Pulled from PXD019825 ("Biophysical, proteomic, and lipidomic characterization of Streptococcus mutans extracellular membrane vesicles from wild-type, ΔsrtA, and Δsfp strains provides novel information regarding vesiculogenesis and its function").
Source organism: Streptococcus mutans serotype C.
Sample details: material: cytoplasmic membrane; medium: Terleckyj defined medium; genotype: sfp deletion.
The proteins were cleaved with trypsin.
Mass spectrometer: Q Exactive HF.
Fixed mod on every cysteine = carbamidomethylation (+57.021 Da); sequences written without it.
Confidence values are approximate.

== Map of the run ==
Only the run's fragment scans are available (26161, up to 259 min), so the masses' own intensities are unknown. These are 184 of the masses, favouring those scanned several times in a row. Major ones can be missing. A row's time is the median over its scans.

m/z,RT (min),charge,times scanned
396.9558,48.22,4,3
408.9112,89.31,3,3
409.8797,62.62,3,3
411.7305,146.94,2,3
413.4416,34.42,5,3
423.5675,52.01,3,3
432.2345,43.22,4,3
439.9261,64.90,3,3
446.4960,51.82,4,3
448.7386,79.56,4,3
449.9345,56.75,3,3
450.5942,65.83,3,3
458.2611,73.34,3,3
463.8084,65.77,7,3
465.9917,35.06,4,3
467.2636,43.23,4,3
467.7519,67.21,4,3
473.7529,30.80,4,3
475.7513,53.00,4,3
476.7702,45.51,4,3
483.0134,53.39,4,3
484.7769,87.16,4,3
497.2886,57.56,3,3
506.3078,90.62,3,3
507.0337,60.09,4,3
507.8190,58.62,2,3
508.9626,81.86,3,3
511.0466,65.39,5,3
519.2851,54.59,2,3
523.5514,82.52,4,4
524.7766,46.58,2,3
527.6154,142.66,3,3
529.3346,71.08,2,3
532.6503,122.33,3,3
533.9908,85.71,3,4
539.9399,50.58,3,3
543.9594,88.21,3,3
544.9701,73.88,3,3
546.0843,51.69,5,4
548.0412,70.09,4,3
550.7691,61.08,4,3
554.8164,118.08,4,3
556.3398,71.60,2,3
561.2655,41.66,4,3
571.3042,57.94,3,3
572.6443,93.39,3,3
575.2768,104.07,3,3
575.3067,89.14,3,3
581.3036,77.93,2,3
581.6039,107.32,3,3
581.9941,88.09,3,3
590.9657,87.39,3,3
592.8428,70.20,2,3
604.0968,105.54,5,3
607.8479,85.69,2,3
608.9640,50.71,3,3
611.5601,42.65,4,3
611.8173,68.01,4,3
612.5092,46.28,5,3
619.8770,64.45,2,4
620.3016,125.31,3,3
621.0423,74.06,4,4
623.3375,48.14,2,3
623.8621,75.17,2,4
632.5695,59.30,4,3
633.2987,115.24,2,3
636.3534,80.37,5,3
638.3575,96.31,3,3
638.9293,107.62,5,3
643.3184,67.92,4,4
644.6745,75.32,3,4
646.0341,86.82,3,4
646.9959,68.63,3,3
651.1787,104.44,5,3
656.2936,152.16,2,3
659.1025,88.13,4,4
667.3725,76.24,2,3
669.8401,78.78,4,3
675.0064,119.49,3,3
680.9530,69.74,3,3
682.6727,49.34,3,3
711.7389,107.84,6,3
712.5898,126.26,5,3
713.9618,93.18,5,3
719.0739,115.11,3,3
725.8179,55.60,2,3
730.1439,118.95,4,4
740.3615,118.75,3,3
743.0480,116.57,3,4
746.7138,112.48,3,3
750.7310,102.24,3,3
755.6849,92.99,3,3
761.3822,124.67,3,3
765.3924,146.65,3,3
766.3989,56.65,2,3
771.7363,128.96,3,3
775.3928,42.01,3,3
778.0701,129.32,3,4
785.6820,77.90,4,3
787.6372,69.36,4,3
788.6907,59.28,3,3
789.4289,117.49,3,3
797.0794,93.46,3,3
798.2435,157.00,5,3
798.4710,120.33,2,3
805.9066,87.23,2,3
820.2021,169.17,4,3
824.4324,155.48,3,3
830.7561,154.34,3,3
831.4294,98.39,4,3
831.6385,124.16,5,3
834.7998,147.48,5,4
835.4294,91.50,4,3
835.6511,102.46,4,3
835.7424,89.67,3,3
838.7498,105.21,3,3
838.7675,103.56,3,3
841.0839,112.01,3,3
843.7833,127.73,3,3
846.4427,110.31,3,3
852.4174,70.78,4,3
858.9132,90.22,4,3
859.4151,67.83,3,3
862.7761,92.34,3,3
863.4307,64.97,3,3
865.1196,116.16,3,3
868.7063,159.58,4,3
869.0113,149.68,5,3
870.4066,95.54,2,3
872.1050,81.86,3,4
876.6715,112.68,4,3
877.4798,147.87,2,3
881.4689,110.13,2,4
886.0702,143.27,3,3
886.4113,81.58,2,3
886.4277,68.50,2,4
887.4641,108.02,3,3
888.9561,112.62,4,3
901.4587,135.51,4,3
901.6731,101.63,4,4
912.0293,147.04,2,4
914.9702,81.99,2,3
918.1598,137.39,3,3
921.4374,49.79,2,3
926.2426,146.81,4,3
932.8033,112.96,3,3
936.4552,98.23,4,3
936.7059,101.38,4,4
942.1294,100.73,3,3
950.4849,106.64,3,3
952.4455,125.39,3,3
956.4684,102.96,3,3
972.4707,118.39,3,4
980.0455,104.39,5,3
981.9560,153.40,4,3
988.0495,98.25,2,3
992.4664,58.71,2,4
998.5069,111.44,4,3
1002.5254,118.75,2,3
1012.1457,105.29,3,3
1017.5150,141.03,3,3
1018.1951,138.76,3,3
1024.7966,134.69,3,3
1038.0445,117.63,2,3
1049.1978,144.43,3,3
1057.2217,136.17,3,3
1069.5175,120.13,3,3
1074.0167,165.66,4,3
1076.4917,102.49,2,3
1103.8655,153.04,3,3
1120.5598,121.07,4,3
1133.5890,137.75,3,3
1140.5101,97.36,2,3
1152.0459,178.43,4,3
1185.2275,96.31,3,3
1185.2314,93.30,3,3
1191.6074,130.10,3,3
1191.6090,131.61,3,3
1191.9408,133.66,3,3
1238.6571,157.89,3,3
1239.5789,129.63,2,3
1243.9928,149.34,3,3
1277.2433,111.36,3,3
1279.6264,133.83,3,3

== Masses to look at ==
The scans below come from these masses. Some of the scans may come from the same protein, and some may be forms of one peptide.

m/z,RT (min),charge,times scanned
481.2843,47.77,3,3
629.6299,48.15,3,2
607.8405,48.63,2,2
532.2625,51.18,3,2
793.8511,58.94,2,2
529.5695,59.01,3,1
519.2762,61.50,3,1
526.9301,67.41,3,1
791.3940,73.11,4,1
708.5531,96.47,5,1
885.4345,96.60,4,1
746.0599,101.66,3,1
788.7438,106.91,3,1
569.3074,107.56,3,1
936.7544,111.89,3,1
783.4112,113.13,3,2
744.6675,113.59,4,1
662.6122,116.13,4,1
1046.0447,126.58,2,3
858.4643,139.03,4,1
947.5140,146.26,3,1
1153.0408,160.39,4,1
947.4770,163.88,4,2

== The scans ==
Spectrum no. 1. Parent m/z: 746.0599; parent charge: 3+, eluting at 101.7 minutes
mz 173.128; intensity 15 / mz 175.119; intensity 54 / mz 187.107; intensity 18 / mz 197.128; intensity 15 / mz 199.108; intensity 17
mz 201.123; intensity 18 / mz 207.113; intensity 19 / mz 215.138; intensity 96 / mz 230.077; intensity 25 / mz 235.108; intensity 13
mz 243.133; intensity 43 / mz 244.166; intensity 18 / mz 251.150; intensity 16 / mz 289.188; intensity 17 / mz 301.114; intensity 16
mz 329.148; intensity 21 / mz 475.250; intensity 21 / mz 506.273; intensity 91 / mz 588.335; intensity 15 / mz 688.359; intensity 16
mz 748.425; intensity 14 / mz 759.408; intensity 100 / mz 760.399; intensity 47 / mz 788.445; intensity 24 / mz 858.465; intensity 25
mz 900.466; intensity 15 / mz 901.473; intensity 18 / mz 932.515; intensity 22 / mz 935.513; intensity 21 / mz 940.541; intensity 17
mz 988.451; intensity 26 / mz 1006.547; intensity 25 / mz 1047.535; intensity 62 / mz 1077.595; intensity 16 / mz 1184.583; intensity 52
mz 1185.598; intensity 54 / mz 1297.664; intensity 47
Peak labels:
ion	m/z
y2-NH3+	201.123
y3+	289.188
internal NDA	301.114
y5+	475.250
y6+	588.335
b6+	688.359
b7+	759.408
y8+	788.445
b8+	858.465
y9+	935.513
y10+	1006.547
y11+	1077.595
Leading candidate: KM[Oxidation]LADLAVNDAAAFTVLADAAK as its M+1 isotope (confidence 85%) / KM[Oxidation]LADLAVN[Deamidated]DAAAFTVLADAAK (confidence 5%)
Deamidation and a 13C precursor both add about 1 Da.

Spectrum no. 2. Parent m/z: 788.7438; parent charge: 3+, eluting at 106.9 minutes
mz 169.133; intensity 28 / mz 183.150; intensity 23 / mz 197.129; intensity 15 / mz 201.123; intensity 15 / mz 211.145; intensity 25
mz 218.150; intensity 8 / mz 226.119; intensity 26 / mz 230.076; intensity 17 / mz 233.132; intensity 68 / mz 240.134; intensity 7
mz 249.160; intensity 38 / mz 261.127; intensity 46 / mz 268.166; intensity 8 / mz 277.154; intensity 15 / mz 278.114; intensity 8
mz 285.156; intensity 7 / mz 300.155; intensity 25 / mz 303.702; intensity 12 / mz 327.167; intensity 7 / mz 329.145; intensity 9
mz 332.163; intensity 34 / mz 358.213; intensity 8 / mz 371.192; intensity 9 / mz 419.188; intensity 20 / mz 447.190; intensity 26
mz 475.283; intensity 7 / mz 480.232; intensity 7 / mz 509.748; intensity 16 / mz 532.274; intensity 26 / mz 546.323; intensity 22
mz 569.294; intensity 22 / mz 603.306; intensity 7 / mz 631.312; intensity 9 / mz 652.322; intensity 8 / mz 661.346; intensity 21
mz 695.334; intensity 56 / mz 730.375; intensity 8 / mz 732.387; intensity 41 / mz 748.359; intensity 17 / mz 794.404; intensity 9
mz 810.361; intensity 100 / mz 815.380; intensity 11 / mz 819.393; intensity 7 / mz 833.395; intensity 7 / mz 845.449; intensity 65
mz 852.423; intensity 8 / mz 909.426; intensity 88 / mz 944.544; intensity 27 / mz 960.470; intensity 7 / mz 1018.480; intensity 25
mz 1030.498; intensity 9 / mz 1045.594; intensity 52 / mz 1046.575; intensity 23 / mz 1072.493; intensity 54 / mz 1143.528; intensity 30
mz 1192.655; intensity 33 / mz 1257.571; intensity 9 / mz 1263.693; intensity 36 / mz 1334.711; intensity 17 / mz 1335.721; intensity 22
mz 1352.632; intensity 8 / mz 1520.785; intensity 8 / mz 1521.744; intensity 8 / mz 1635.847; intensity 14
Peak labels:
ion	m/z
b2-CH4SO+	197.129
a2+	233.132
b2+	261.127
b3-CH4SO+	268.166
internal AVN	285.156
internal LAD	300.155
internal VND	329.145
b3+	332.163
internal ADLA	371.192
b4+	447.190
y4+	475.283
y5+	546.323
b6+	631.312
y6+	661.346
b7+	730.375
y7+	732.387
y9+	944.544
b10+	1030.498
y10+	1045.594
y11+	1192.655
y12+	1263.693
y13+	1334.711
y13+ iso1	1335.721
y15+	1520.785
Leading candidate: M[Oxidation]LADLAVNDAAAFTVLADAAKEK (confidence 99%)
Apparently also in the isolation window: IYPQTLETYNAYVDYLRED/3 at m/z 789.38, with b2+ 277.154, y3+ 419.188, y4+ 532.274, y5+ 695.334, y6+ 810.361, y7+ 909.426, y8+ 1072.493, y9+ 1143.528, y10+ 1257.571

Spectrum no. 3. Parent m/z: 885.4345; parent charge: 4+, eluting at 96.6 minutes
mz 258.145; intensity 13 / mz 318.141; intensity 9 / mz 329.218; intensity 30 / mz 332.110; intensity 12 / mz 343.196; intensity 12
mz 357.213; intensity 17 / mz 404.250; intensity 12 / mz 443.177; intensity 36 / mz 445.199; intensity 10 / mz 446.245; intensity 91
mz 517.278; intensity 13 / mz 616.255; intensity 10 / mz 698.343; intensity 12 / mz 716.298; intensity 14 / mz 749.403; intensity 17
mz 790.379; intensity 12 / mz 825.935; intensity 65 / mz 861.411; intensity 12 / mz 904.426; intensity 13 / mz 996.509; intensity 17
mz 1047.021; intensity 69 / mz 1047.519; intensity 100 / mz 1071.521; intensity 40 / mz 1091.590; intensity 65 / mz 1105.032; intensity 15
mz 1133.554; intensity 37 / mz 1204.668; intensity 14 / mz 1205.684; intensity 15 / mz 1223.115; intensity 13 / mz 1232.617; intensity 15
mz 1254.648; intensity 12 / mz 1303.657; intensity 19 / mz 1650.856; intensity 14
Peak labels:
ion	m/z
b3+	258.145
a4+	329.218
internal DTD	332.110
internal SGVV	343.196
b4+	357.213
y4+	404.250
internal DPET	443.177
y19+++	698.343
y15++	825.935
y9+	996.509
y19++	1047.021
y19++ iso1	1047.519
b11+	1071.521
y10+	1133.554
y11+	1232.617
y12+	1303.657
y15+	1650.856
Leading candidate: LSGVVNGIDTDLFDPETDPHLAVHFSKDDLSGK (confidence 90%)

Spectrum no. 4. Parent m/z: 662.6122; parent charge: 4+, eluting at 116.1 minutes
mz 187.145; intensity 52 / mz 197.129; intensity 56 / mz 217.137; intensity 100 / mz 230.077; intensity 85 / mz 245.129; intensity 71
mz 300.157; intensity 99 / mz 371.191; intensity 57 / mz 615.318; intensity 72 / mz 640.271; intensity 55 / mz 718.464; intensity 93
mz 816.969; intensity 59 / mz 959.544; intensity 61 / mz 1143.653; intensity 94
Peak labels:
ion	m/z
a2+	217.137
internal ND	230.077
b2+	245.129
internal ADLA	371.191
b6+	615.318
y16++	816.969
y9+	959.544
y11+	1143.653
Leading candidate: MLADLAVNDAAAFTVLADAAKEKLGK as its M+1 isotope (confidence 60%)

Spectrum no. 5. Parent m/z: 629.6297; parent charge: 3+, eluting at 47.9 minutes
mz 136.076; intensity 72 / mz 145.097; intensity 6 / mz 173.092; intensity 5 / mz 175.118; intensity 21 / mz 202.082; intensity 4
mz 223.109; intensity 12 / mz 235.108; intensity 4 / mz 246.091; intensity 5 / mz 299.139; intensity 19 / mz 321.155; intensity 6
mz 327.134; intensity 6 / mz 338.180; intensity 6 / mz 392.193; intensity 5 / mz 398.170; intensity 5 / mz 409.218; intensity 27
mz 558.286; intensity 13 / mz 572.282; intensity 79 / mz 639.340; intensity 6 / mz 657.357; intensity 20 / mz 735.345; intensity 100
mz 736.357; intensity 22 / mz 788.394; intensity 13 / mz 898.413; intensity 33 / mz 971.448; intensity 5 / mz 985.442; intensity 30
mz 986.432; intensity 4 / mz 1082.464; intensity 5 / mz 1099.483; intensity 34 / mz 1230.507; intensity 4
Peak labels:
ion	m/z
imm. Y	136.076
a2+	145.097
b2+	173.092
y1+	175.118
internal NS	202.082
internal YA	235.108
internal MN	246.091
internal YY-CO	299.139
y2-NH3+	321.155
internal YY	327.134
y2+	338.180
y3-NH3+	392.193
internal YYA	398.170
y3+	409.218
b5+	558.286
y4+	572.282
b6-H2O+	639.340
b6+	657.357
y5+	735.345
b7+	788.394
y6+	898.413
b9-H2O+	971.448
y7+	985.442
y8-NH3+	1082.464
y8+	1099.483
y9+	1230.507
Leading candidate: TAKEQVMNSYYYAYR (confidence 99%)

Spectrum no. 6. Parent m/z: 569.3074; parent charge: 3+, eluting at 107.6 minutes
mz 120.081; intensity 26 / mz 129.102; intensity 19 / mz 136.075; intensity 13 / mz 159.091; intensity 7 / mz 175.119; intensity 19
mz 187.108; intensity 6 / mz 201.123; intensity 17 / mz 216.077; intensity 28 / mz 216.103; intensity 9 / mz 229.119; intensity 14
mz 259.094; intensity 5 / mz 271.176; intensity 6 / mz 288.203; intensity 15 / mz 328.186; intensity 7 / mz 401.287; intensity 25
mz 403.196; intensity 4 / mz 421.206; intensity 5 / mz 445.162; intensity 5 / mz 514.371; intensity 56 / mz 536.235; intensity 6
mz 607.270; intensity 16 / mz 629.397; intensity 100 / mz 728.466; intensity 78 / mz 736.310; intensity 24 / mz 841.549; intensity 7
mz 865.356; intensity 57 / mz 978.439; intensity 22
Peak labels:
ion	m/z
imm. Y	136.075
y1+	175.119
internal DL-CO	201.123
internal DL	229.119
internal EE	259.094
y2-NH3+	271.176
y2+	288.203
internal IVD	328.186
y3+	401.287
b3-H2O+	403.196
b3+	421.206
y4+	514.371
b4+	536.235
b5+	607.270
y5+	629.397
y6+	728.466
b6+	736.310
y7+	841.549
b7+	865.356
b8+	978.439
Leading candidate: KYEDAEEIVDLLIR (confidence 99%)

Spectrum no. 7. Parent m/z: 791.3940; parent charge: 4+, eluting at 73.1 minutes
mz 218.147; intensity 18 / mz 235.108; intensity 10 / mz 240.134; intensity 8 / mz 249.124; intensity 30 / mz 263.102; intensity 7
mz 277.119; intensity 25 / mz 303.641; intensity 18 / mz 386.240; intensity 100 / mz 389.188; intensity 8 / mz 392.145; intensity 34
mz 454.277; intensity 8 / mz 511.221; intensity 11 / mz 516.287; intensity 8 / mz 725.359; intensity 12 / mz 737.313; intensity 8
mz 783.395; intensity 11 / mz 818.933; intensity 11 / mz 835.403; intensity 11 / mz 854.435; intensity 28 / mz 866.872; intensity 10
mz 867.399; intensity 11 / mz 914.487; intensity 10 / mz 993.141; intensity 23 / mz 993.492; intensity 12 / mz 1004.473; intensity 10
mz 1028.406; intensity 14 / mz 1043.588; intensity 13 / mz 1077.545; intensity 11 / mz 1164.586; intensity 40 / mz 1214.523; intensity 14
Peak labels: nothing assigned
Leading candidate: unassigned

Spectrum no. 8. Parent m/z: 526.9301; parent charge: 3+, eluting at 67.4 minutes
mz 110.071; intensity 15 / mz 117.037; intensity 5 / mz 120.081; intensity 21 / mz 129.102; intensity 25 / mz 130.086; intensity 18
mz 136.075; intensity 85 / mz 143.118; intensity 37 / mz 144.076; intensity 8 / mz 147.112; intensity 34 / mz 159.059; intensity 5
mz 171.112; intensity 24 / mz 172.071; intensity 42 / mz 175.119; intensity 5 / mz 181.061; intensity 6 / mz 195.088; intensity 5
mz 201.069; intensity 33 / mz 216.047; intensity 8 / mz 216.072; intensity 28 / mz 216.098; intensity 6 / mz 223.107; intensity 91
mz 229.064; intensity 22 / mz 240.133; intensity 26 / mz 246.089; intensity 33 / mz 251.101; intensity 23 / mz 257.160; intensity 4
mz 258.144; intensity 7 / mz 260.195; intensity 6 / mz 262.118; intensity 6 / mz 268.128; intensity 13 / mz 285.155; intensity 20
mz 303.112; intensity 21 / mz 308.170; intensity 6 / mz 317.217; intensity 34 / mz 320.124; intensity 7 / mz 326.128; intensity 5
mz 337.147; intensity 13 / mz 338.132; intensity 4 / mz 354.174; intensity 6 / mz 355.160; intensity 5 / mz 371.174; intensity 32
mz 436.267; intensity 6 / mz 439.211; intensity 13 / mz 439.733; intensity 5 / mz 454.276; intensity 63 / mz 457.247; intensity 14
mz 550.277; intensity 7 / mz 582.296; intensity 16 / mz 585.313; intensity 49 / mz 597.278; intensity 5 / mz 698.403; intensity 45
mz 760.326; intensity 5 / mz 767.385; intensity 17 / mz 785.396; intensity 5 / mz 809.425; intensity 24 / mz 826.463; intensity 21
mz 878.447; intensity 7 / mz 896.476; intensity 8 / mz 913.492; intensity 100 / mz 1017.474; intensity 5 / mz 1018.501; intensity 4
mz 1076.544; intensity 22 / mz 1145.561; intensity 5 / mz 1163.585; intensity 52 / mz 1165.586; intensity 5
Peak labels:
ion	m/z
imm. H	110.071
y1-H2O+	129.102
y1-NH3+	130.086
imm. Y	136.075
internal GL-CO	143.118
internal NG-CO	144.076
y1+	147.112
internal GL	171.112
internal NG	172.071
internal HG	195.088
internal SQ	216.098
internal SY-CO	223.107
b2-NH3+	229.064
internal GLS-H2O	240.133
b2+	246.089
internal SY	251.101
internal GLS	258.144
y2+	260.195
internal NGL	285.155
b3+	303.112
internal HGL	308.170
y3+	317.217
internal SYS-H2O	320.124
internal MHG	326.128
internal SYS	338.132
y4-H2O+	436.267
internal LMHG	439.211
y4+	454.276
y8++	457.247
y10++	582.296
y5+	585.313
y6+	698.403
y7-NH3+	809.425
y7+	826.463
y8-NH3+	896.476
y8+	913.492
y9+	1076.544
y10-H2O+	1145.561
y10+	1163.585
Leading candidate: MNGLSYSQLMHGLK (confidence 99%)

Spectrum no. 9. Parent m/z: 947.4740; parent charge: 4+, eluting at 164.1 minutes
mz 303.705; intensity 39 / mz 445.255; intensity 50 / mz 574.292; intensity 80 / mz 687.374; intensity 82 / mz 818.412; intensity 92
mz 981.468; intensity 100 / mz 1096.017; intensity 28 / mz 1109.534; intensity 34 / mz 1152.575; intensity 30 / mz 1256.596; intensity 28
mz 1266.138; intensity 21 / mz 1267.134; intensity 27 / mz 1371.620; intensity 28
Peak labels:
ion	m/z
y4+	445.255
y5+	574.292
y6+	687.374
y7+	818.412
y8+	981.468
y9+	1109.534
y10+	1256.596
b21++	1266.138
y11+	1371.620
Leading candidate: KYEDAEEIVDLLIRNECVLIDFQYMLEAQAR (confidence 90%)

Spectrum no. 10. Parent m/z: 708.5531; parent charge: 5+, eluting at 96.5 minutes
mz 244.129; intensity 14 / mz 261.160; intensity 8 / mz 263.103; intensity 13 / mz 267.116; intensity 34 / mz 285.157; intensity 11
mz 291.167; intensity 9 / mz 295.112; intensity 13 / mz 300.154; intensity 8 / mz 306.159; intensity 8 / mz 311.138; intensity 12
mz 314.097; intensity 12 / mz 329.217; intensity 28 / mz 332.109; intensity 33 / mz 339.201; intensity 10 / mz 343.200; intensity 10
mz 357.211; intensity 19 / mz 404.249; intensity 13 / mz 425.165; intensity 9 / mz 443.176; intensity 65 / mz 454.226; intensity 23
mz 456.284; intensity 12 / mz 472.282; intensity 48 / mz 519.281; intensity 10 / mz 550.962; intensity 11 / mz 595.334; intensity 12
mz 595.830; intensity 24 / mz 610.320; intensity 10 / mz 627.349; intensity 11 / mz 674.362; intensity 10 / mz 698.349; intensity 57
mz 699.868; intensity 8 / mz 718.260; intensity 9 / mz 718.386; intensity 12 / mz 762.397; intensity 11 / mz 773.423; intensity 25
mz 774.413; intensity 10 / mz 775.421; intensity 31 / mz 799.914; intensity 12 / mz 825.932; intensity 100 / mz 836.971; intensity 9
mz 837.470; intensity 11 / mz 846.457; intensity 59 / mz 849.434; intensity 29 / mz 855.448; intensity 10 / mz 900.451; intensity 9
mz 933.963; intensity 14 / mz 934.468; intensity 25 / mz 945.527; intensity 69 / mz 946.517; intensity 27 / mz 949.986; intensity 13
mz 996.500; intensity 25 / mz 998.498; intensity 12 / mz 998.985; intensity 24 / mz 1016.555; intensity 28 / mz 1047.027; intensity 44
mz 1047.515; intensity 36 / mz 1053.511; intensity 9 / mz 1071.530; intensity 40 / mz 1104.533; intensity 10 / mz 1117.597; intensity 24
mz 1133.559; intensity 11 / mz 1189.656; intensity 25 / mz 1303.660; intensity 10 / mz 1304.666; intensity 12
Same neutral mass as scan 3, at another charge and at about the same time. The peaks in common include scan 3's b11+, y4+, y9+, y10+, y12+, y15++, y19++ and y19+++.
Peak labels:
ion	m/z
internal SGV	244.129
internal NGI	285.157
y3+	291.167
internal DTD-H2O	314.097
a4+	329.217
internal DTD	332.109
b4-H2O+	339.201
internal SGVV	343.200
b4+	357.211
y4+	404.249
internal DPET	443.176
b5+	456.284
y5+	519.281
y15+++	550.962
b7-NH3+	610.320
b7+	627.349
y19+++	698.349
y13-H2O++	699.868
y7+	762.397
y15++	825.932
y8+	849.434
b9+	855.448
y17++	933.963
y17++ iso1	934.468
y9+	996.500
y18++	998.498
y19++	1047.027
b11-H2O+	1053.511
b11+	1071.530
y20++	1104.533
y10+	1133.559
y12+	1303.660
y12+ iso1	1304.666
Leading candidate: LSGVVNGIDTDLFDPETDPHLAVHFSKDDLSGK (confidence 99%)
Apparently also in the isolation window: GIETAVATAVDELK/2 at m/z 708.88, with b3+ 300.154, y7+ 775.421, y8+ 846.457, y9+ 945.527

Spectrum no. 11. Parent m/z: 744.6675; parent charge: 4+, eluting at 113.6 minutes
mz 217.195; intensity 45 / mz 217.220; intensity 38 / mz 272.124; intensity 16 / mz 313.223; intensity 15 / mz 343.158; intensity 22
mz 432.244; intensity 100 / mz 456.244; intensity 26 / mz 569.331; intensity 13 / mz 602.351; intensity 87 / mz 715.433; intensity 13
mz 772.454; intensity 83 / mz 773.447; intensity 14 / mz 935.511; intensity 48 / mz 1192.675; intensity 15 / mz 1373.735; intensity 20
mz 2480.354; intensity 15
Peak labels:
ion	m/z
internal GVD	272.124
internal AGVD	343.158
y4+	432.244
b5+	456.244
b6+	569.331
y6+	602.351
y7+	715.433
y8+	772.454
y9+	935.511
Leading candidate: IAGVDIPN[Deamidated]DKRVVVSLTYVYGIGLPTSK (confidence 55%) / IAGVDIPNDKRVVVSLTYVYGIGLPTSK as its M+1 isotope (confidence 35%)
Deamidation and a 13C precursor both add about 1 Da.

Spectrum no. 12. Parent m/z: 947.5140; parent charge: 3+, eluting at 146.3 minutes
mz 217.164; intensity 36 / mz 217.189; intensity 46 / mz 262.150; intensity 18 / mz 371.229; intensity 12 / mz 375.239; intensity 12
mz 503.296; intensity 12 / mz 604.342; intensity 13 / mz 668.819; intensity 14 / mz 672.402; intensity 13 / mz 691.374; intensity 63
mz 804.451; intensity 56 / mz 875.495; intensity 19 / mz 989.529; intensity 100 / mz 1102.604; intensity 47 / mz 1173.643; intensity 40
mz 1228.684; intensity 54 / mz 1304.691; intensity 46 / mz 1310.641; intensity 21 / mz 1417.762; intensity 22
Peak labels:
ion	m/z
y2+	262.150
b3+	371.229
y3+	375.239
y4+	503.296
y5+	604.342
y6+	691.374
y7+	804.451
y8+	875.495
y9+	989.529
y10+	1102.604
y11+	1173.643
y12+	1304.691
b12+	1310.641
y13+	1417.762
Leading candidate: EKLPQADNETIAILMAINALSTQLSR (confidence 99%)

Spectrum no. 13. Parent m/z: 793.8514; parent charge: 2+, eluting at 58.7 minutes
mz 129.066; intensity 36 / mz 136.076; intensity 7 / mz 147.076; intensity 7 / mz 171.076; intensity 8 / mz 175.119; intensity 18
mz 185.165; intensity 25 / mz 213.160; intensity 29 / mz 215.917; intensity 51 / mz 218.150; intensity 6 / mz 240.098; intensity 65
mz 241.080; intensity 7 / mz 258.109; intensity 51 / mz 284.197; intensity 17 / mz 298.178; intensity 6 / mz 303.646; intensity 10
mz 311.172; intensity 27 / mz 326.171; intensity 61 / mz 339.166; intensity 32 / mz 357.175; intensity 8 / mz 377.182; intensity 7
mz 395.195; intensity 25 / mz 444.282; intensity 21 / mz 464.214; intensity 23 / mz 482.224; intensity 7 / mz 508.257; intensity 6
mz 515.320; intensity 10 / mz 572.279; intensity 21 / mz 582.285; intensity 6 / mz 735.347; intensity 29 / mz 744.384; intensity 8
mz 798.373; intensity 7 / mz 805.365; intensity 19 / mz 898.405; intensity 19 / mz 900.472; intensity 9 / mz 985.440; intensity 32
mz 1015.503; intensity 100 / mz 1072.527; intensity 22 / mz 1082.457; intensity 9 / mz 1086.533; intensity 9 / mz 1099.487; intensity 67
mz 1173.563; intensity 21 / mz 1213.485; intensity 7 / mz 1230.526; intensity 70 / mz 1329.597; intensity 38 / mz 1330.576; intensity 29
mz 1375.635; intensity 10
Compared with scan 5, the neutral mass is about 300.18 Da lighter. Recurring here: scan 5's y1+, y4+, y5+, y6+, y7+, y8+ and y9+. Moved by the same mass: that scan's b5+ to 258.109 (b2+ here), b6+ to 357.175 (b3+ here).
Peak labels:
ion	m/z
imm. Y	136.076
y1+	175.119
b2-H2O+	240.098
b2-NH3+	241.080
b2+	258.109
b3-H2O+	339.166
b3+	357.175
y4+	572.279
y5+	735.347
y6+	898.405
y7+	985.440
y8-NH3+	1082.457
y8+	1099.487
y9-NH3+	1213.485
y9+	1230.526
y10+	1329.597
Leading candidate: EQVMNSYYYAYR (confidence 99%)
Apparently also in the isolation window: IVAMTGDGVNDAPSLK/2 at m/z 794.41, with b2+ 213.160, b3+ 284.197, y4+ 444.282, y5+ 515.320, y7+ 744.384, y10+ 1015.503, y11+ 1072.527

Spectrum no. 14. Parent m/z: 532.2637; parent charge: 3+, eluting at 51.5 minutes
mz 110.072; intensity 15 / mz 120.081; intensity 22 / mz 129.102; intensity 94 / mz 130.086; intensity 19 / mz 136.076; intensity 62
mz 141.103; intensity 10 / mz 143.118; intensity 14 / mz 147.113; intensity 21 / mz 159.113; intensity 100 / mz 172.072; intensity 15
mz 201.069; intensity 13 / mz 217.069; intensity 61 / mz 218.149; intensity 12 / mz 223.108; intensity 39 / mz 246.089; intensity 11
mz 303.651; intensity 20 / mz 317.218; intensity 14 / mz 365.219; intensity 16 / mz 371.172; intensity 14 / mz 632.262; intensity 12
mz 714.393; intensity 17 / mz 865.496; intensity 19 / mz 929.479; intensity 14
Relative to scan 8, the neutral mass is about 16.00 Da heavier. Recurring here: that scan's b2+, y1+ and y3+. Moved by the same mass: that scan's y6+ to 714.393, y8+ to 929.479.
Peak labels:
ion	m/z
imm. H	110.072
y1-H2O+	129.102
y1-NH3+	130.086
imm. Y	136.076
y1+	147.113
y3++	159.113
internal NG	172.072
b2+	246.089
y3+	317.218
y6+	714.393
y8+	929.479
Leading candidate: MNGLSYSQLM[Oxidation]HGLK (confidence 90%)

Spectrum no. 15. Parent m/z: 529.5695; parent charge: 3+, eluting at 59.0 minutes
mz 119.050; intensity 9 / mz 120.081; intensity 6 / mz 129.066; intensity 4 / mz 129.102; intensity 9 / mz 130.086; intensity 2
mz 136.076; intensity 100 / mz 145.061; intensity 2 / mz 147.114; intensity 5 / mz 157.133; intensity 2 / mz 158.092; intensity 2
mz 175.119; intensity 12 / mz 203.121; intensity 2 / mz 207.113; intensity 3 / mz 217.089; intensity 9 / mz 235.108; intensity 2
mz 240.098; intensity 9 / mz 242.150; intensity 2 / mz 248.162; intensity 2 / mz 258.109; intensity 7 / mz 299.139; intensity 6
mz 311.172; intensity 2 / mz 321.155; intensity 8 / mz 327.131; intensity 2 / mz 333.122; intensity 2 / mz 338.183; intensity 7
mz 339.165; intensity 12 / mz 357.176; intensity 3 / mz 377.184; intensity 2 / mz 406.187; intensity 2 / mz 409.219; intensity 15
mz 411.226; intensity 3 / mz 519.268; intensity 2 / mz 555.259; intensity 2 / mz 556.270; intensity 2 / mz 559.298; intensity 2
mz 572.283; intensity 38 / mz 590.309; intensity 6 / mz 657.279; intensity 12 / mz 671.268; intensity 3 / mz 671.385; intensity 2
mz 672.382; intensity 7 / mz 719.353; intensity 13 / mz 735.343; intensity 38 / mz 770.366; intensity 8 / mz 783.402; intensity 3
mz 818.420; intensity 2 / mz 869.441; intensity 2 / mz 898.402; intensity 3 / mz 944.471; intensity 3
The same neutral mass as scan 13, at another charge and at about the same time. Recurring here: that scan's b2+, b3+, y1+, y4+, y5+ and y6+.
Peak labels:
ion	m/z
imm. Y	136.076
y1-NH3+	158.092
y1+	175.119
internal YA-CO	207.113
internal YA	235.108
b2-H2O+	240.098
b2+	258.109
y2-NH3+	321.155
internal MNS	333.122
y2+	338.183
b3-H2O+	339.165
b3+	357.176
y3+	409.219
y4-NH3+	555.259
y4+	572.283
y5+	735.343
y6+	898.402
Leading candidate: EQVMNSYYYAYR (confidence 99%)

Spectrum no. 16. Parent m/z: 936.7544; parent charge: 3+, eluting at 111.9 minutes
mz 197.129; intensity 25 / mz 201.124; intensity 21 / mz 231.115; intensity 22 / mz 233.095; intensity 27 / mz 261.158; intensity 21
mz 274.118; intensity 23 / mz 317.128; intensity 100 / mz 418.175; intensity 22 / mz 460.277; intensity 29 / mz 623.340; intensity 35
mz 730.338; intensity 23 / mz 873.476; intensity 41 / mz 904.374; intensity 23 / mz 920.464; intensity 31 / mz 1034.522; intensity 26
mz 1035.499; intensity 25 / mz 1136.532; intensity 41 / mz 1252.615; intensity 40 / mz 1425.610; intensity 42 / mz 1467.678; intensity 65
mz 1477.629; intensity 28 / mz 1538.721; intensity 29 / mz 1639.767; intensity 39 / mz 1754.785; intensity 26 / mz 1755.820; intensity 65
Peak labels:
ion	m/z
internal MT	233.095
internal SW	274.118
b3+	317.128
b4+	418.175
y4+	460.277
y5+	623.340
y7+	873.476
y19-H2O++	1136.532
y10+	1252.615
y13+	1538.721
y14+	1639.767
Leading candidate: NAMTTDFSWDTASQSYEHLYKELA (confidence 90%)

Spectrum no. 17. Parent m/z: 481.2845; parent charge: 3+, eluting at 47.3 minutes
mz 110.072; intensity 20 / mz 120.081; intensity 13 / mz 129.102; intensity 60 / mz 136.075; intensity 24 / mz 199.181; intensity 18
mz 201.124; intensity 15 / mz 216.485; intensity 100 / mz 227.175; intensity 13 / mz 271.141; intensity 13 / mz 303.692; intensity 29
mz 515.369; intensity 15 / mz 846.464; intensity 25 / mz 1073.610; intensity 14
Peak labels:
ion	m/z
y1-H2O+	129.102
a2+	199.181
b2+	227.175
internal AAAG	271.141
y4+	515.369
y7+	846.464
y10+	1073.610
Leading candidate: ILAAAGVSEDIRVK (confidence 90%)

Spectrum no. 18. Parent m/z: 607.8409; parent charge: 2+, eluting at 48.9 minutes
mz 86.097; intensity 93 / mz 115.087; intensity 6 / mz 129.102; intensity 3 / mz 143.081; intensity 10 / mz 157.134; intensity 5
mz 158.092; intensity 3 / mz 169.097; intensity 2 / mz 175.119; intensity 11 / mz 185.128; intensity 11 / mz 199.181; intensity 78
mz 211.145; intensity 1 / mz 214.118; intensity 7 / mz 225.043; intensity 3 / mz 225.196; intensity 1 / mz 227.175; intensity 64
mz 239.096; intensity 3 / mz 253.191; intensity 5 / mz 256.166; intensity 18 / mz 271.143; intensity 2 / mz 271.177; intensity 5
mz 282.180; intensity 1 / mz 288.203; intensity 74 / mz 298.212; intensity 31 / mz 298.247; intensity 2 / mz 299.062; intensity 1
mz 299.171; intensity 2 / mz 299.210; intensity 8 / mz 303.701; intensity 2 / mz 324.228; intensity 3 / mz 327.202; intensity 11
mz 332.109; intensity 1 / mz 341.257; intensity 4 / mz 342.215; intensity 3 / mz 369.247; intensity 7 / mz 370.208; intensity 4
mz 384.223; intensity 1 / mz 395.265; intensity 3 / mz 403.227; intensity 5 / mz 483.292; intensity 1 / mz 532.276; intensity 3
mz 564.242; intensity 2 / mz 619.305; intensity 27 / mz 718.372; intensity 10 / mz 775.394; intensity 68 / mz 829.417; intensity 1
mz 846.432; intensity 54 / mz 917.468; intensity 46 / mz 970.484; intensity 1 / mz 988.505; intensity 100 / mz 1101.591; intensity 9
Relative to scan 17, this peptide measures about 227.16 Da lighter. The peaks in common include that scan's b2+. Shifted by that mass: scan 17's y4+ to 288.203 (y2+ here), y7+ to 619.305 (y5+ here), y10+ to 846.432 (y8+ here).
Peak labels:
ion	m/z
imm. L/I	86.097
internal AA-CO	115.087
internal AA	143.081
internal LA-CO	157.134
y1-NH3+	158.092
y1+	175.119
internal LA	185.128
a2+	199.181
internal AAA	214.118
b2+	227.175
internal LAA	256.166
y2-NH3+	271.177
y2+	288.203
b3+	298.212
internal AAGV	299.171
internal LAAA	327.202
internal SED	332.109
a4+	341.257
b4+	369.247
y3+	403.227
y4+	532.276
y5+	619.305
y6+	718.372
y7+	775.394
y8+	846.432
y9+	917.468
y10+	988.505
y11+	1101.591
Leading candidate: ILAAAGVSEDIR (confidence 99%)

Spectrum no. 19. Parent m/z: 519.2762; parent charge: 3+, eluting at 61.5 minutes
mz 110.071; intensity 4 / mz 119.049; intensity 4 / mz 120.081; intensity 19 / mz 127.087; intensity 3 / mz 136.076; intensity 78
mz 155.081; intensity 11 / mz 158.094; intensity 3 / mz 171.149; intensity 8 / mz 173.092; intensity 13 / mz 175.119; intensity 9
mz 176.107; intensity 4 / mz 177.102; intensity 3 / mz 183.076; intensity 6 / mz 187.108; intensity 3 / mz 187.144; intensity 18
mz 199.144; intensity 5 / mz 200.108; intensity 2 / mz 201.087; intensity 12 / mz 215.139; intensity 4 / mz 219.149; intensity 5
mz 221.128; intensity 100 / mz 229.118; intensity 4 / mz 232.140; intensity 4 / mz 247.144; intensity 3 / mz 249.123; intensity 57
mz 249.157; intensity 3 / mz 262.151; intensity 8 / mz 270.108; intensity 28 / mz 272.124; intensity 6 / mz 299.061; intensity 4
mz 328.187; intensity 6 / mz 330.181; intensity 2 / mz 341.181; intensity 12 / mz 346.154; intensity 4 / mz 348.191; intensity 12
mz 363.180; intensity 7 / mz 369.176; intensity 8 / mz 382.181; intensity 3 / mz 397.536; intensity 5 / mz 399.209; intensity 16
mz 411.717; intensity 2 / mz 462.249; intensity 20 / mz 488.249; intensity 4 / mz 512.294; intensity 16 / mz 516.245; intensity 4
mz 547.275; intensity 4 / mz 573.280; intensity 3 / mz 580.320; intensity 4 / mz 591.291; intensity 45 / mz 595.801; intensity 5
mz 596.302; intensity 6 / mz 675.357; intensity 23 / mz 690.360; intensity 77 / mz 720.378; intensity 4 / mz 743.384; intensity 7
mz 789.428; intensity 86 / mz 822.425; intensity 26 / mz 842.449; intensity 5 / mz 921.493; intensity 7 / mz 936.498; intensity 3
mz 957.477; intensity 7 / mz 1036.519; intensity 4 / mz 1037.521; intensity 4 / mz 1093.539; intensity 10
Peak labels:
ion	m/z
imm. Y	136.076
a2+	187.144
b2+	215.139
y4+	580.320
y5+	743.384
y6+	842.449
y7+	957.477
Leading candidate: TLEAALDVYYNRK (confidence 90%)
Apparently also in the isolation window: TFVVEVMGR/2 at m/z 519.28, with y1+ 175.119, y2+ 232.140, b2+ 249.123, b3+ 348.191, y3+ 363.180, y4+ 462.249, y5+ 591.291, y6+ 690.360, y7+ 789.428, y8+ 936.498

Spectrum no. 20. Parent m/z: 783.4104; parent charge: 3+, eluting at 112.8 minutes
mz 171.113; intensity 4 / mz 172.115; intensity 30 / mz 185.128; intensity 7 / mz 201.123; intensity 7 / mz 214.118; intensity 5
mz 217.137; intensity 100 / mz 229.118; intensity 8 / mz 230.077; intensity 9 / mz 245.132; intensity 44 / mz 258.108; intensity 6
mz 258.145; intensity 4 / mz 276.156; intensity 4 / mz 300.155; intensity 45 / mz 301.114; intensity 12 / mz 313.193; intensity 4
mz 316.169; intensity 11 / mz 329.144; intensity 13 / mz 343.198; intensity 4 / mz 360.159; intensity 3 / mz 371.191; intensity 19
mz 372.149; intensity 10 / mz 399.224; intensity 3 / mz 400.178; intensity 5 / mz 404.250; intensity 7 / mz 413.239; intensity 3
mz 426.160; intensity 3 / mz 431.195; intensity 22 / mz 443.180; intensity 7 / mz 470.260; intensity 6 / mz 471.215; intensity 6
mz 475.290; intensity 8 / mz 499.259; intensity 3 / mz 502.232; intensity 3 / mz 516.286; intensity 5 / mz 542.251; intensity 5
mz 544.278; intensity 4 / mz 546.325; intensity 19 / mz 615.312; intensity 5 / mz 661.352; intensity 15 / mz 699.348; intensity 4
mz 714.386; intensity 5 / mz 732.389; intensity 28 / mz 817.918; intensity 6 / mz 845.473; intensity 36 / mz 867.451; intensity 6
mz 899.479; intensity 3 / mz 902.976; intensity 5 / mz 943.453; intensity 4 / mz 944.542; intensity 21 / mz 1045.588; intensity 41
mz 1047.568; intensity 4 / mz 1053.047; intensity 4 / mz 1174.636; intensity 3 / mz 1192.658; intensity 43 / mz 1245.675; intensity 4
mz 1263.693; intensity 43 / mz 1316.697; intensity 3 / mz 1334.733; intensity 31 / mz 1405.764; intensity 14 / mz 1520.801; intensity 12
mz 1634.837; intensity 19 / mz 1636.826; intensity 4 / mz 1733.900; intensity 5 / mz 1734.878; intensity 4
Compared with scan 2, this peptide measures about 16.00 Da lighter. Recurring here: that scan's y6+, y7+, y9+, y10+, y11+, y12+, y13+ and y15+. Moved by the same mass: that scan's b2+ to 245.132, b3+ to 316.169, b4+ to 431.195, b6+ to 615.312, b7+ to 714.386.
Peak labels:
ion	m/z
internal AV	171.113
internal LA	185.128
internal TV	201.123
internal VN	214.118
a2+	217.137
internal DL	229.118
internal ND	230.077
b2+	245.132
internal DAA	258.108
y2-H2O+	258.145
y2+	276.156
internal LAD	300.155
internal NDA	301.114
b3+	316.169
internal VND	329.144
internal ADLA	371.191
internal NDAA	372.149
internal DLAV	399.224
y3+	404.250
internal LADL	413.239
b4+	431.195
y4+	475.290
a5+	516.286
b5+	544.278
y5+	546.325
b6+	615.312
y6+	661.352
b7+	714.386
y7+	732.389
y16++	817.918
y8+	845.473
y17++	867.451
y18++	902.976
b9+	943.453
y9+	944.542
y10+	1045.588
y11-H2O+	1174.636
y11+	1192.658
y12-H2O+	1245.675
y12+	1263.693
y13+	1334.733
y14+	1405.764
y15+	1520.801
y16+	1634.837
y17+	1733.900
Leading candidate: MLADLAVNDAAAFTVLADAAKEK (confidence 99%)

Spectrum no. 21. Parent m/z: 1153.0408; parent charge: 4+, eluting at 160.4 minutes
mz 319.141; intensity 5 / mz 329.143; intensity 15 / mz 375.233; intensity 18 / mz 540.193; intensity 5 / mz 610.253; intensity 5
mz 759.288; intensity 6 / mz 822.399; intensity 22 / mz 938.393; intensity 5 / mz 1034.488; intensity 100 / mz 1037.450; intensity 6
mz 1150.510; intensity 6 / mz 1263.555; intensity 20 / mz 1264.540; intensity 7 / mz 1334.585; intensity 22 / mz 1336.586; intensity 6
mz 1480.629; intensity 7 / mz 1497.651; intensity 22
Peak labels: nothing assigned
Leading candidate: no peptide assigned

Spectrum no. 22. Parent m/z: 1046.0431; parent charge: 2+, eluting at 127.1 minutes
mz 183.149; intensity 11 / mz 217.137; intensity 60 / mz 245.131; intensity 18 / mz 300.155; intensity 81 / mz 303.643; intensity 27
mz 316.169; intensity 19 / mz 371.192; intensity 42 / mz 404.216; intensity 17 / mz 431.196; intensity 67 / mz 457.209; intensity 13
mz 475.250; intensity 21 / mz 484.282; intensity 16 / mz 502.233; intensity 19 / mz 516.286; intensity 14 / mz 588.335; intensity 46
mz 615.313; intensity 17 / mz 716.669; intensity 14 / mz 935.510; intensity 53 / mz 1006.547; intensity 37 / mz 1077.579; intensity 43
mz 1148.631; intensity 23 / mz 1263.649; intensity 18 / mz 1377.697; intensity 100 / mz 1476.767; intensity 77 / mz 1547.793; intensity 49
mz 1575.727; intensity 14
Compared with scan 20, the neutral mass is about 257.14 Da lighter. Shared peaks include scan 20's b2+, b3+, b4+ and b6+. Moved by the same mass: that scan's y6+ to 404.216 (y4+ here), y7+ to 475.250 (y5+ here), y8+ to 588.335 (y6+ here), y11+ to 935.510 (y9+ here), y12+ to 1006.547 (y10+ here).
Peak labels:
ion	m/z
a2+	217.137
b2+	245.131
internal LAD	300.155
b3+	316.169
internal ADLA	371.192
y4+	404.216
b4+	431.196
y5+	475.250
y6+	588.335
b6+	615.313
y9+	935.510
y10+	1006.547
y11+	1077.579
y12+	1148.631
y13+	1263.649
y14+	1377.697
y15+	1476.767
y16+	1547.793
Leading candidate: MLADLAVNDAAAFTVLADAAK (confidence 99%)

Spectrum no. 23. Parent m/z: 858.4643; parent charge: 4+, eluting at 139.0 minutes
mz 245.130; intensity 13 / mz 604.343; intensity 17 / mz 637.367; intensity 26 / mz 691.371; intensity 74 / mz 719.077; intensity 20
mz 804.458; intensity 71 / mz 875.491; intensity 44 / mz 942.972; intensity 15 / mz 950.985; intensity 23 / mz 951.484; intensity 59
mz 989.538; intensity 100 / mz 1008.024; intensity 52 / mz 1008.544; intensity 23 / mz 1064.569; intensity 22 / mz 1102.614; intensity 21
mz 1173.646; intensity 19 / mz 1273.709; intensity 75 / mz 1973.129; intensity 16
Against scan 12, this peptide measures about 590.31 Da heavier. Shared peaks include scan 12's y5+, y6+, y7+, y8+, y9+, y10+ and y11+.
Peak labels:
ion	m/z
internal LM	245.130
y5+	604.343
y6+	691.371
y7+	804.458
y8+	875.491
b17++	950.985
y9+	989.538
y10+	1102.614
y11+	1173.646
Leading candidate: YDAIKEKLPQADNETIAILMAINALSTQLSR (confidence 90%)

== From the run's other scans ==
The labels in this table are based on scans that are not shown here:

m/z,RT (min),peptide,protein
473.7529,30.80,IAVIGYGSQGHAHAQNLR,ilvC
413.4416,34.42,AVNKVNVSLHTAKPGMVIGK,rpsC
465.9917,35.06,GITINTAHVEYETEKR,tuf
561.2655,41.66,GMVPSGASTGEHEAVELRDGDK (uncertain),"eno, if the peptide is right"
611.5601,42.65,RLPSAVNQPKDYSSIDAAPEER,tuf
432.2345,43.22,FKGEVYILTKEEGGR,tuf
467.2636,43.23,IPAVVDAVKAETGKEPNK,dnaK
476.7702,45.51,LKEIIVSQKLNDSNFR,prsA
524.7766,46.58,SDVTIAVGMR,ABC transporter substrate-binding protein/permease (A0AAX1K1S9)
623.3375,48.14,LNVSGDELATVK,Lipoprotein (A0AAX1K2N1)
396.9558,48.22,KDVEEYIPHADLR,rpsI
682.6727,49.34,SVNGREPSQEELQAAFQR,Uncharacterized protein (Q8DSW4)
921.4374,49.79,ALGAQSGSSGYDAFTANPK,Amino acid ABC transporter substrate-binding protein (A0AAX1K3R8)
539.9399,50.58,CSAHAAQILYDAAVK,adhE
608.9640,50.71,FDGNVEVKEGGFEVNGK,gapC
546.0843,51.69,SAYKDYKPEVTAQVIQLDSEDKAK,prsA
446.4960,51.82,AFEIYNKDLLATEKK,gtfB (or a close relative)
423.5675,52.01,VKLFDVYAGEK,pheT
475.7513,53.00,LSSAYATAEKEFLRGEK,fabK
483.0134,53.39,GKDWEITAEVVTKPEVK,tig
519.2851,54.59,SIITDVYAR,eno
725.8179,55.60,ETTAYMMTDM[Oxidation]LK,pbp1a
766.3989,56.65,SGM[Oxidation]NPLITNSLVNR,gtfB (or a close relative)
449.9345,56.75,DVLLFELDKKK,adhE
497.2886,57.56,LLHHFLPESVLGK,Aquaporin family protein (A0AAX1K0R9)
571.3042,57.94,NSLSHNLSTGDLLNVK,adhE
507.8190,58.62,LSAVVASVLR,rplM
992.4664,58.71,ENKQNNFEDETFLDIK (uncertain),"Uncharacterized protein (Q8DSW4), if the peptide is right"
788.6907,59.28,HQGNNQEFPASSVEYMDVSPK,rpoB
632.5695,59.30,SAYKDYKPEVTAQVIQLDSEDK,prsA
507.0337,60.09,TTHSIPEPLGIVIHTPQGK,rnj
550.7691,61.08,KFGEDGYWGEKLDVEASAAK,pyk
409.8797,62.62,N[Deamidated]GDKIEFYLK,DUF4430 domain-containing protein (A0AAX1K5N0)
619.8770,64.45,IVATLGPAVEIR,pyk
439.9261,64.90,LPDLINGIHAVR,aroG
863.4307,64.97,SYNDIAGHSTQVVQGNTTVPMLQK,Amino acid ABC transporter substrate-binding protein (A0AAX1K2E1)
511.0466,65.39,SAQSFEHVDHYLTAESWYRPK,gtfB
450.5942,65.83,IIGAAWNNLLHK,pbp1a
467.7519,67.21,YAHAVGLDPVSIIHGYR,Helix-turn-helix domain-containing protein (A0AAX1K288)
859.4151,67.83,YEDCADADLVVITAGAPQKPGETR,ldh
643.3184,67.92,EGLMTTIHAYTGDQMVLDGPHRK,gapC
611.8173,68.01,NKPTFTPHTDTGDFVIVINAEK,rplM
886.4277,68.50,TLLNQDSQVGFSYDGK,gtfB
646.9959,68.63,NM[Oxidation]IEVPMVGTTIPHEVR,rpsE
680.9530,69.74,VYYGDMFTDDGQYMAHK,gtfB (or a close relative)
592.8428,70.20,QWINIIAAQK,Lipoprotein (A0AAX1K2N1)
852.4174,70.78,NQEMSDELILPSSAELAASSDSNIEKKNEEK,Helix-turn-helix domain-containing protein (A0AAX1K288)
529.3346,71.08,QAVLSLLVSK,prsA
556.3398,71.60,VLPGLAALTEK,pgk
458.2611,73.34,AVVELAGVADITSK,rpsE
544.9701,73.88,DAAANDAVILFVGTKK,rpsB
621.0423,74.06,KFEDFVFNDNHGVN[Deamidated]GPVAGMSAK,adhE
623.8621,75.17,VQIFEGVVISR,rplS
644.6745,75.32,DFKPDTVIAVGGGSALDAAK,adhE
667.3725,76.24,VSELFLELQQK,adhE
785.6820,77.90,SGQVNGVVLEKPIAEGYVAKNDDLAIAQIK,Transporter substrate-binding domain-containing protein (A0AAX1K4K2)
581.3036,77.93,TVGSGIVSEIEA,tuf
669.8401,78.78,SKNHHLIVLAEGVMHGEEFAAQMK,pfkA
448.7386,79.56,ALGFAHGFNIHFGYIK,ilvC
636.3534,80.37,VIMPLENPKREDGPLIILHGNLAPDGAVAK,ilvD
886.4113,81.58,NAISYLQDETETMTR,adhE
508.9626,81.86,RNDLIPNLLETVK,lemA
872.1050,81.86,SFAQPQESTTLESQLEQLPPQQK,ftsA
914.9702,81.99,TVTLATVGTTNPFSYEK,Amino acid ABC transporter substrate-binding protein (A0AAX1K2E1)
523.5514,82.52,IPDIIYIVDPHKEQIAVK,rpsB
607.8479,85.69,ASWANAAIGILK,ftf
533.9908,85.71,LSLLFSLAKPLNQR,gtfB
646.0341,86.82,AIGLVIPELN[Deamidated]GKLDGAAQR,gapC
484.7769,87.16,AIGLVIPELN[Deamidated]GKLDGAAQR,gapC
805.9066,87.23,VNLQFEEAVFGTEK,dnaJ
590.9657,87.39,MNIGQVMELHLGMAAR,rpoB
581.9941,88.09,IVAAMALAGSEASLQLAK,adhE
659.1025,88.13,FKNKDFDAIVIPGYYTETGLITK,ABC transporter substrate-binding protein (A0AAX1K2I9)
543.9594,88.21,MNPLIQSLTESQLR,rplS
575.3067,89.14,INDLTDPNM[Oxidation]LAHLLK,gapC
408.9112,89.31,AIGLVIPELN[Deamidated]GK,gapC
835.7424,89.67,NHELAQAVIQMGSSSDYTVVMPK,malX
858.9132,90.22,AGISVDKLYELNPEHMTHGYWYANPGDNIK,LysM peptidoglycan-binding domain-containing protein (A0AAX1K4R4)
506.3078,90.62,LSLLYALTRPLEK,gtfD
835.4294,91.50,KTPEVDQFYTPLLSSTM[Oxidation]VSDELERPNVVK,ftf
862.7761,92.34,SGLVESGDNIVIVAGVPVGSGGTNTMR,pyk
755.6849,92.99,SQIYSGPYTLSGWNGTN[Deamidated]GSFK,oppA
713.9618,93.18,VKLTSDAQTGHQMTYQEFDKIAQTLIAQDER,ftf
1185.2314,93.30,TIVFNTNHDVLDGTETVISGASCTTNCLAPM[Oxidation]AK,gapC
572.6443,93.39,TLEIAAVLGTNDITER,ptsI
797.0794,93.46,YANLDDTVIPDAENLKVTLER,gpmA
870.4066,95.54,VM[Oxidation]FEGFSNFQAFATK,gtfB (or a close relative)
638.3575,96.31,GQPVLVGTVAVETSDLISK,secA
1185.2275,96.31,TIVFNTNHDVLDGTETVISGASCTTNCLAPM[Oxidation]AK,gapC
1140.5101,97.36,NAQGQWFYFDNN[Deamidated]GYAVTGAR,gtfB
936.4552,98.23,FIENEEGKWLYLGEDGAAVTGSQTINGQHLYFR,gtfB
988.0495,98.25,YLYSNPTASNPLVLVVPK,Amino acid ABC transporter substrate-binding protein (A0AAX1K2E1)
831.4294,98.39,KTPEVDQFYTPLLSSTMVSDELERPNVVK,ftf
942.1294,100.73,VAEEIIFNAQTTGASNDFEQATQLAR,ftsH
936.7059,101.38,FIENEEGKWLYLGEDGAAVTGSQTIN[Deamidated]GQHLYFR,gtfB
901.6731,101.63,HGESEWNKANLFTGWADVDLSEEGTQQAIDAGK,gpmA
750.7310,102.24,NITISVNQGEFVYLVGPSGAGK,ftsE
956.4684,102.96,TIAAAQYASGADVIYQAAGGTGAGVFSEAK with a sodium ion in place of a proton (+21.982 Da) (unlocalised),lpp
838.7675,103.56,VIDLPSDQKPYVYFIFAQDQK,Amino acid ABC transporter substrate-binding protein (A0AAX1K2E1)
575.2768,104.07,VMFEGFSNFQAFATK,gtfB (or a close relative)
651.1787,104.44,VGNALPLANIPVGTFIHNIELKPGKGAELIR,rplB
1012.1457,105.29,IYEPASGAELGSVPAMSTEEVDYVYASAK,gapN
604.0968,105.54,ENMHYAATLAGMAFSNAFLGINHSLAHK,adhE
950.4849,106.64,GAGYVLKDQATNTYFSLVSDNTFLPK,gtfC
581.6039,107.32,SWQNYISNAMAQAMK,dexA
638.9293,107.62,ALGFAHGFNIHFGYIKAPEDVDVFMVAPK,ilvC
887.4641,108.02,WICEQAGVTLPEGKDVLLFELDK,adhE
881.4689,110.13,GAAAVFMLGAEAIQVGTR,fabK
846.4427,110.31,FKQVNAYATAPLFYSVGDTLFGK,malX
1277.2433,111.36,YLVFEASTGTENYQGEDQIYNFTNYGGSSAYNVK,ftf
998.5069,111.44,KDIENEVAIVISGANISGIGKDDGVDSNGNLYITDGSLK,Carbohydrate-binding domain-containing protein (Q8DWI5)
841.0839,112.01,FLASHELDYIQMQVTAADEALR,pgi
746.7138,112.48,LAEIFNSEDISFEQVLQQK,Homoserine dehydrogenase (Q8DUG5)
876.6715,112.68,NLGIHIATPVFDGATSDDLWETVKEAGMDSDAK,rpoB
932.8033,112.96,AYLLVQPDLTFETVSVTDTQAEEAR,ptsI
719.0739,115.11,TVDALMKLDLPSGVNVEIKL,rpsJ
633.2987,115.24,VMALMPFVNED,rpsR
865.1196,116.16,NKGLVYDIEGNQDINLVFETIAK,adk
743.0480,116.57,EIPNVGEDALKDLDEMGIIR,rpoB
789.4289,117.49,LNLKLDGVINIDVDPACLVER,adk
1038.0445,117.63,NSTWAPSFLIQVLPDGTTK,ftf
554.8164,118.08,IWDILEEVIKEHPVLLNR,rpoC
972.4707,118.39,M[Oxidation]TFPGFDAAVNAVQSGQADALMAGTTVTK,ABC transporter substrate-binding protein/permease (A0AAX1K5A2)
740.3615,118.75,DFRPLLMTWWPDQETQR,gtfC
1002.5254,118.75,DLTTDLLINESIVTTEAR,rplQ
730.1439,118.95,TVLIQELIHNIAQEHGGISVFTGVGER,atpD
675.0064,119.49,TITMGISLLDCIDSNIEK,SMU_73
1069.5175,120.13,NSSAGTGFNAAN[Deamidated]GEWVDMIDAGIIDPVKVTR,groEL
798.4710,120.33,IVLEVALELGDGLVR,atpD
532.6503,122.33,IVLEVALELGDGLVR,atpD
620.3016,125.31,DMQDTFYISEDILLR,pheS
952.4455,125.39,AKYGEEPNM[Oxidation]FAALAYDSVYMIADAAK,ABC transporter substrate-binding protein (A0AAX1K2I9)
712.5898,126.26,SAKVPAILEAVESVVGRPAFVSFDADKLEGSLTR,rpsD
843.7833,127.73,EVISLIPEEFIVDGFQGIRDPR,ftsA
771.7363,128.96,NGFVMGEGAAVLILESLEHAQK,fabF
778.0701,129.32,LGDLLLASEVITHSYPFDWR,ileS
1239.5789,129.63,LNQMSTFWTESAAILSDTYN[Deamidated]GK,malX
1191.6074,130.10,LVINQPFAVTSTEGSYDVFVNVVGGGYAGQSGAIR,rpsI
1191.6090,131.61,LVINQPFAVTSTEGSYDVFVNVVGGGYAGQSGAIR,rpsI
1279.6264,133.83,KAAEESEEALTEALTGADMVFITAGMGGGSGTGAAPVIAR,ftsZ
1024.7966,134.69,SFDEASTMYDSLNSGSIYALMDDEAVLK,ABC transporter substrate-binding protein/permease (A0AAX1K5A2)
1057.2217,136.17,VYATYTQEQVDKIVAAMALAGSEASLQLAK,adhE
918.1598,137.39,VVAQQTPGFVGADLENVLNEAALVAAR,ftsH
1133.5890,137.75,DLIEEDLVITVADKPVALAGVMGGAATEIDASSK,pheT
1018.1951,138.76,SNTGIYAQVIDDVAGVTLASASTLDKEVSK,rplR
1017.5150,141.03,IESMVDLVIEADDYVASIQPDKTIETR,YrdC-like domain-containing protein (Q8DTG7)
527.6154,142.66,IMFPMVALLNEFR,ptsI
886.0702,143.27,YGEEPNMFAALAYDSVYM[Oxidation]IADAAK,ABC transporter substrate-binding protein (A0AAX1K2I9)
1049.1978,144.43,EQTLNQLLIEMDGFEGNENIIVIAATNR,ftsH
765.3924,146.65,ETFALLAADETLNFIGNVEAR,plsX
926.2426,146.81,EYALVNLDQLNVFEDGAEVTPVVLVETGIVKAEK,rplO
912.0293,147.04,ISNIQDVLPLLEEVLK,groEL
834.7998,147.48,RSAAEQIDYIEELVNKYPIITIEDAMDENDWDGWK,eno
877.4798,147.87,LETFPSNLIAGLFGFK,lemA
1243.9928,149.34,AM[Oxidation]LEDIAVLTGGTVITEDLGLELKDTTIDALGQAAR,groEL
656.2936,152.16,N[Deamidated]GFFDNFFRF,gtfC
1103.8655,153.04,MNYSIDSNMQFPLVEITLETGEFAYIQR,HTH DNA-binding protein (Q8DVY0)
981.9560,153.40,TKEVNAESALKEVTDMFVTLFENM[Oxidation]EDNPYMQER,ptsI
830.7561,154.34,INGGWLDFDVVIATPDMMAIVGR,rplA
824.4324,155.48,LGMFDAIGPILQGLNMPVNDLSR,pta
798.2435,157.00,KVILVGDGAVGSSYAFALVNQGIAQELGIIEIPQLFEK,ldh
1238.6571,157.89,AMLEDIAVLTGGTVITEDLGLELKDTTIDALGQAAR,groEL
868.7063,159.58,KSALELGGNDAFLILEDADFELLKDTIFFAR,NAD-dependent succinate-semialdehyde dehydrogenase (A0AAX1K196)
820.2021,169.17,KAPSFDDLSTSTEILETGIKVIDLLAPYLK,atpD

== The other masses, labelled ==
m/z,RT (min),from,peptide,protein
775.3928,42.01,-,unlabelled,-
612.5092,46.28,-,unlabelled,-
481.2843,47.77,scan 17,ILAAAGVSEDIRVK,rpsM
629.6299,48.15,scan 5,TAKEQVMNSYYYAYR,rplT
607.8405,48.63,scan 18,ILAAAGVSEDIR,rpsM
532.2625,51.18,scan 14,MNGLSYSQLM[Oxidation]HGLK,rplT
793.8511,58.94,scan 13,EQVMNSYYYAYR,rplT
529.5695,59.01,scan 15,EQVMNSYYYAYR,rplT
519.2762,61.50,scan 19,TLEAALDVYYNRK,glgA
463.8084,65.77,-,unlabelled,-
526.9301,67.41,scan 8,MNGLSYSQLMHGLK,rplT
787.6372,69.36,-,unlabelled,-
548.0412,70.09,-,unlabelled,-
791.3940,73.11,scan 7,unlabelled,-
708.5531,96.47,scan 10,LSGVVNGIDTDLFDPETDPHLAVHFSKDDLSGK,glgA
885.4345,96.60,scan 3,LSGVVNGIDTDLFDPETDPHLAVHFSKDDLSGK,glgA
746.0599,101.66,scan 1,KM[Oxidation]LADLAVNDAAAFTVLADAAK as its M+1 isotope,rplT
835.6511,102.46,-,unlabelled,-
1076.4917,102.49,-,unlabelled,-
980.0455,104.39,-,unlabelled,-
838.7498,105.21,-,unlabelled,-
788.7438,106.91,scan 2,M[Oxidation]LADLAVNDAAAFTVLADAAKEK,rplT
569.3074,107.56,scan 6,KYEDAEEIVDLLIR,sepF
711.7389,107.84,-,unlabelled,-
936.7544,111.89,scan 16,NAMTTDFSWDTASQSYEHLYKELA,glgA
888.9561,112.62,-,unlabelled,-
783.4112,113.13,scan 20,MLADLAVNDAAAFTVLADAAKEK,rplT
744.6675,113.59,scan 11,IAGVDIPN[Deamidated]DKRVVVSLTYVYGIGLPTSK (uncertain),rpsM
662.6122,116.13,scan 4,MLADLAVNDAAAFTVLADAAKEKLGK as its M+1 isotope (uncertain),"rplT, if the peptide is right"
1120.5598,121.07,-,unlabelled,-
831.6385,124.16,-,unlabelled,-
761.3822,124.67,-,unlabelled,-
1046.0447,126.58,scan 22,MLADLAVNDAAAFTVLADAAK,rplT
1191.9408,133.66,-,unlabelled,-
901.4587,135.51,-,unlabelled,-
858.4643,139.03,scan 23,YDAIKEKLPQADNETIAILMAINALSTQLSR,Cell division protein ZapA (A0AAX1K245)
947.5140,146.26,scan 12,EKLPQADNETIAILMAINALSTQLSR,Cell division protein ZapA (A0AAX1K245)
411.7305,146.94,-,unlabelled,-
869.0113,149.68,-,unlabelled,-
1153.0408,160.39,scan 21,unlabelled,-
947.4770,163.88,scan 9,KYEDAEEIVDLLIRNECVLIDFQYMLEAQAR,sepF
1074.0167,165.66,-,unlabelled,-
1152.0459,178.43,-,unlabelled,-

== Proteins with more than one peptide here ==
- Scans 1, 2, 5, 8, 13, 14, 15, 20 and 22: 6 peptides of Large ribosomal subunit protein bL20 (rplT, Q8DV20). These scans cover residues 34-48, 71-84 and 93-116 of its 119 residues. Scan 4 may belong here too.
- Scans 3, 10, 16 and 19: 3 peptides of Glycogen synthase (glgA, Q8CWX0). These scans cover residues 242-274, 432-444 and 453-476 of its 476 residues.
- Scans 6 and 9: 2 peptides of Cell division protein SepF (sepF, Q8DVD7). These scans cover residues 104-134 of its 191 residues.
- Scans 11, 17 and 18: 3 peptides of Small ribosomal subunit protein uS13 (rpsM, Q8DS35). These scans cover residues 4-31 and 33-46 of its 121 residues.
- Scans 12 and 23: 2 peptides of Cell division protein ZapA (IGS65_009120, A0AAX1K245). These scans cover residues 38-68 of its 101 residues.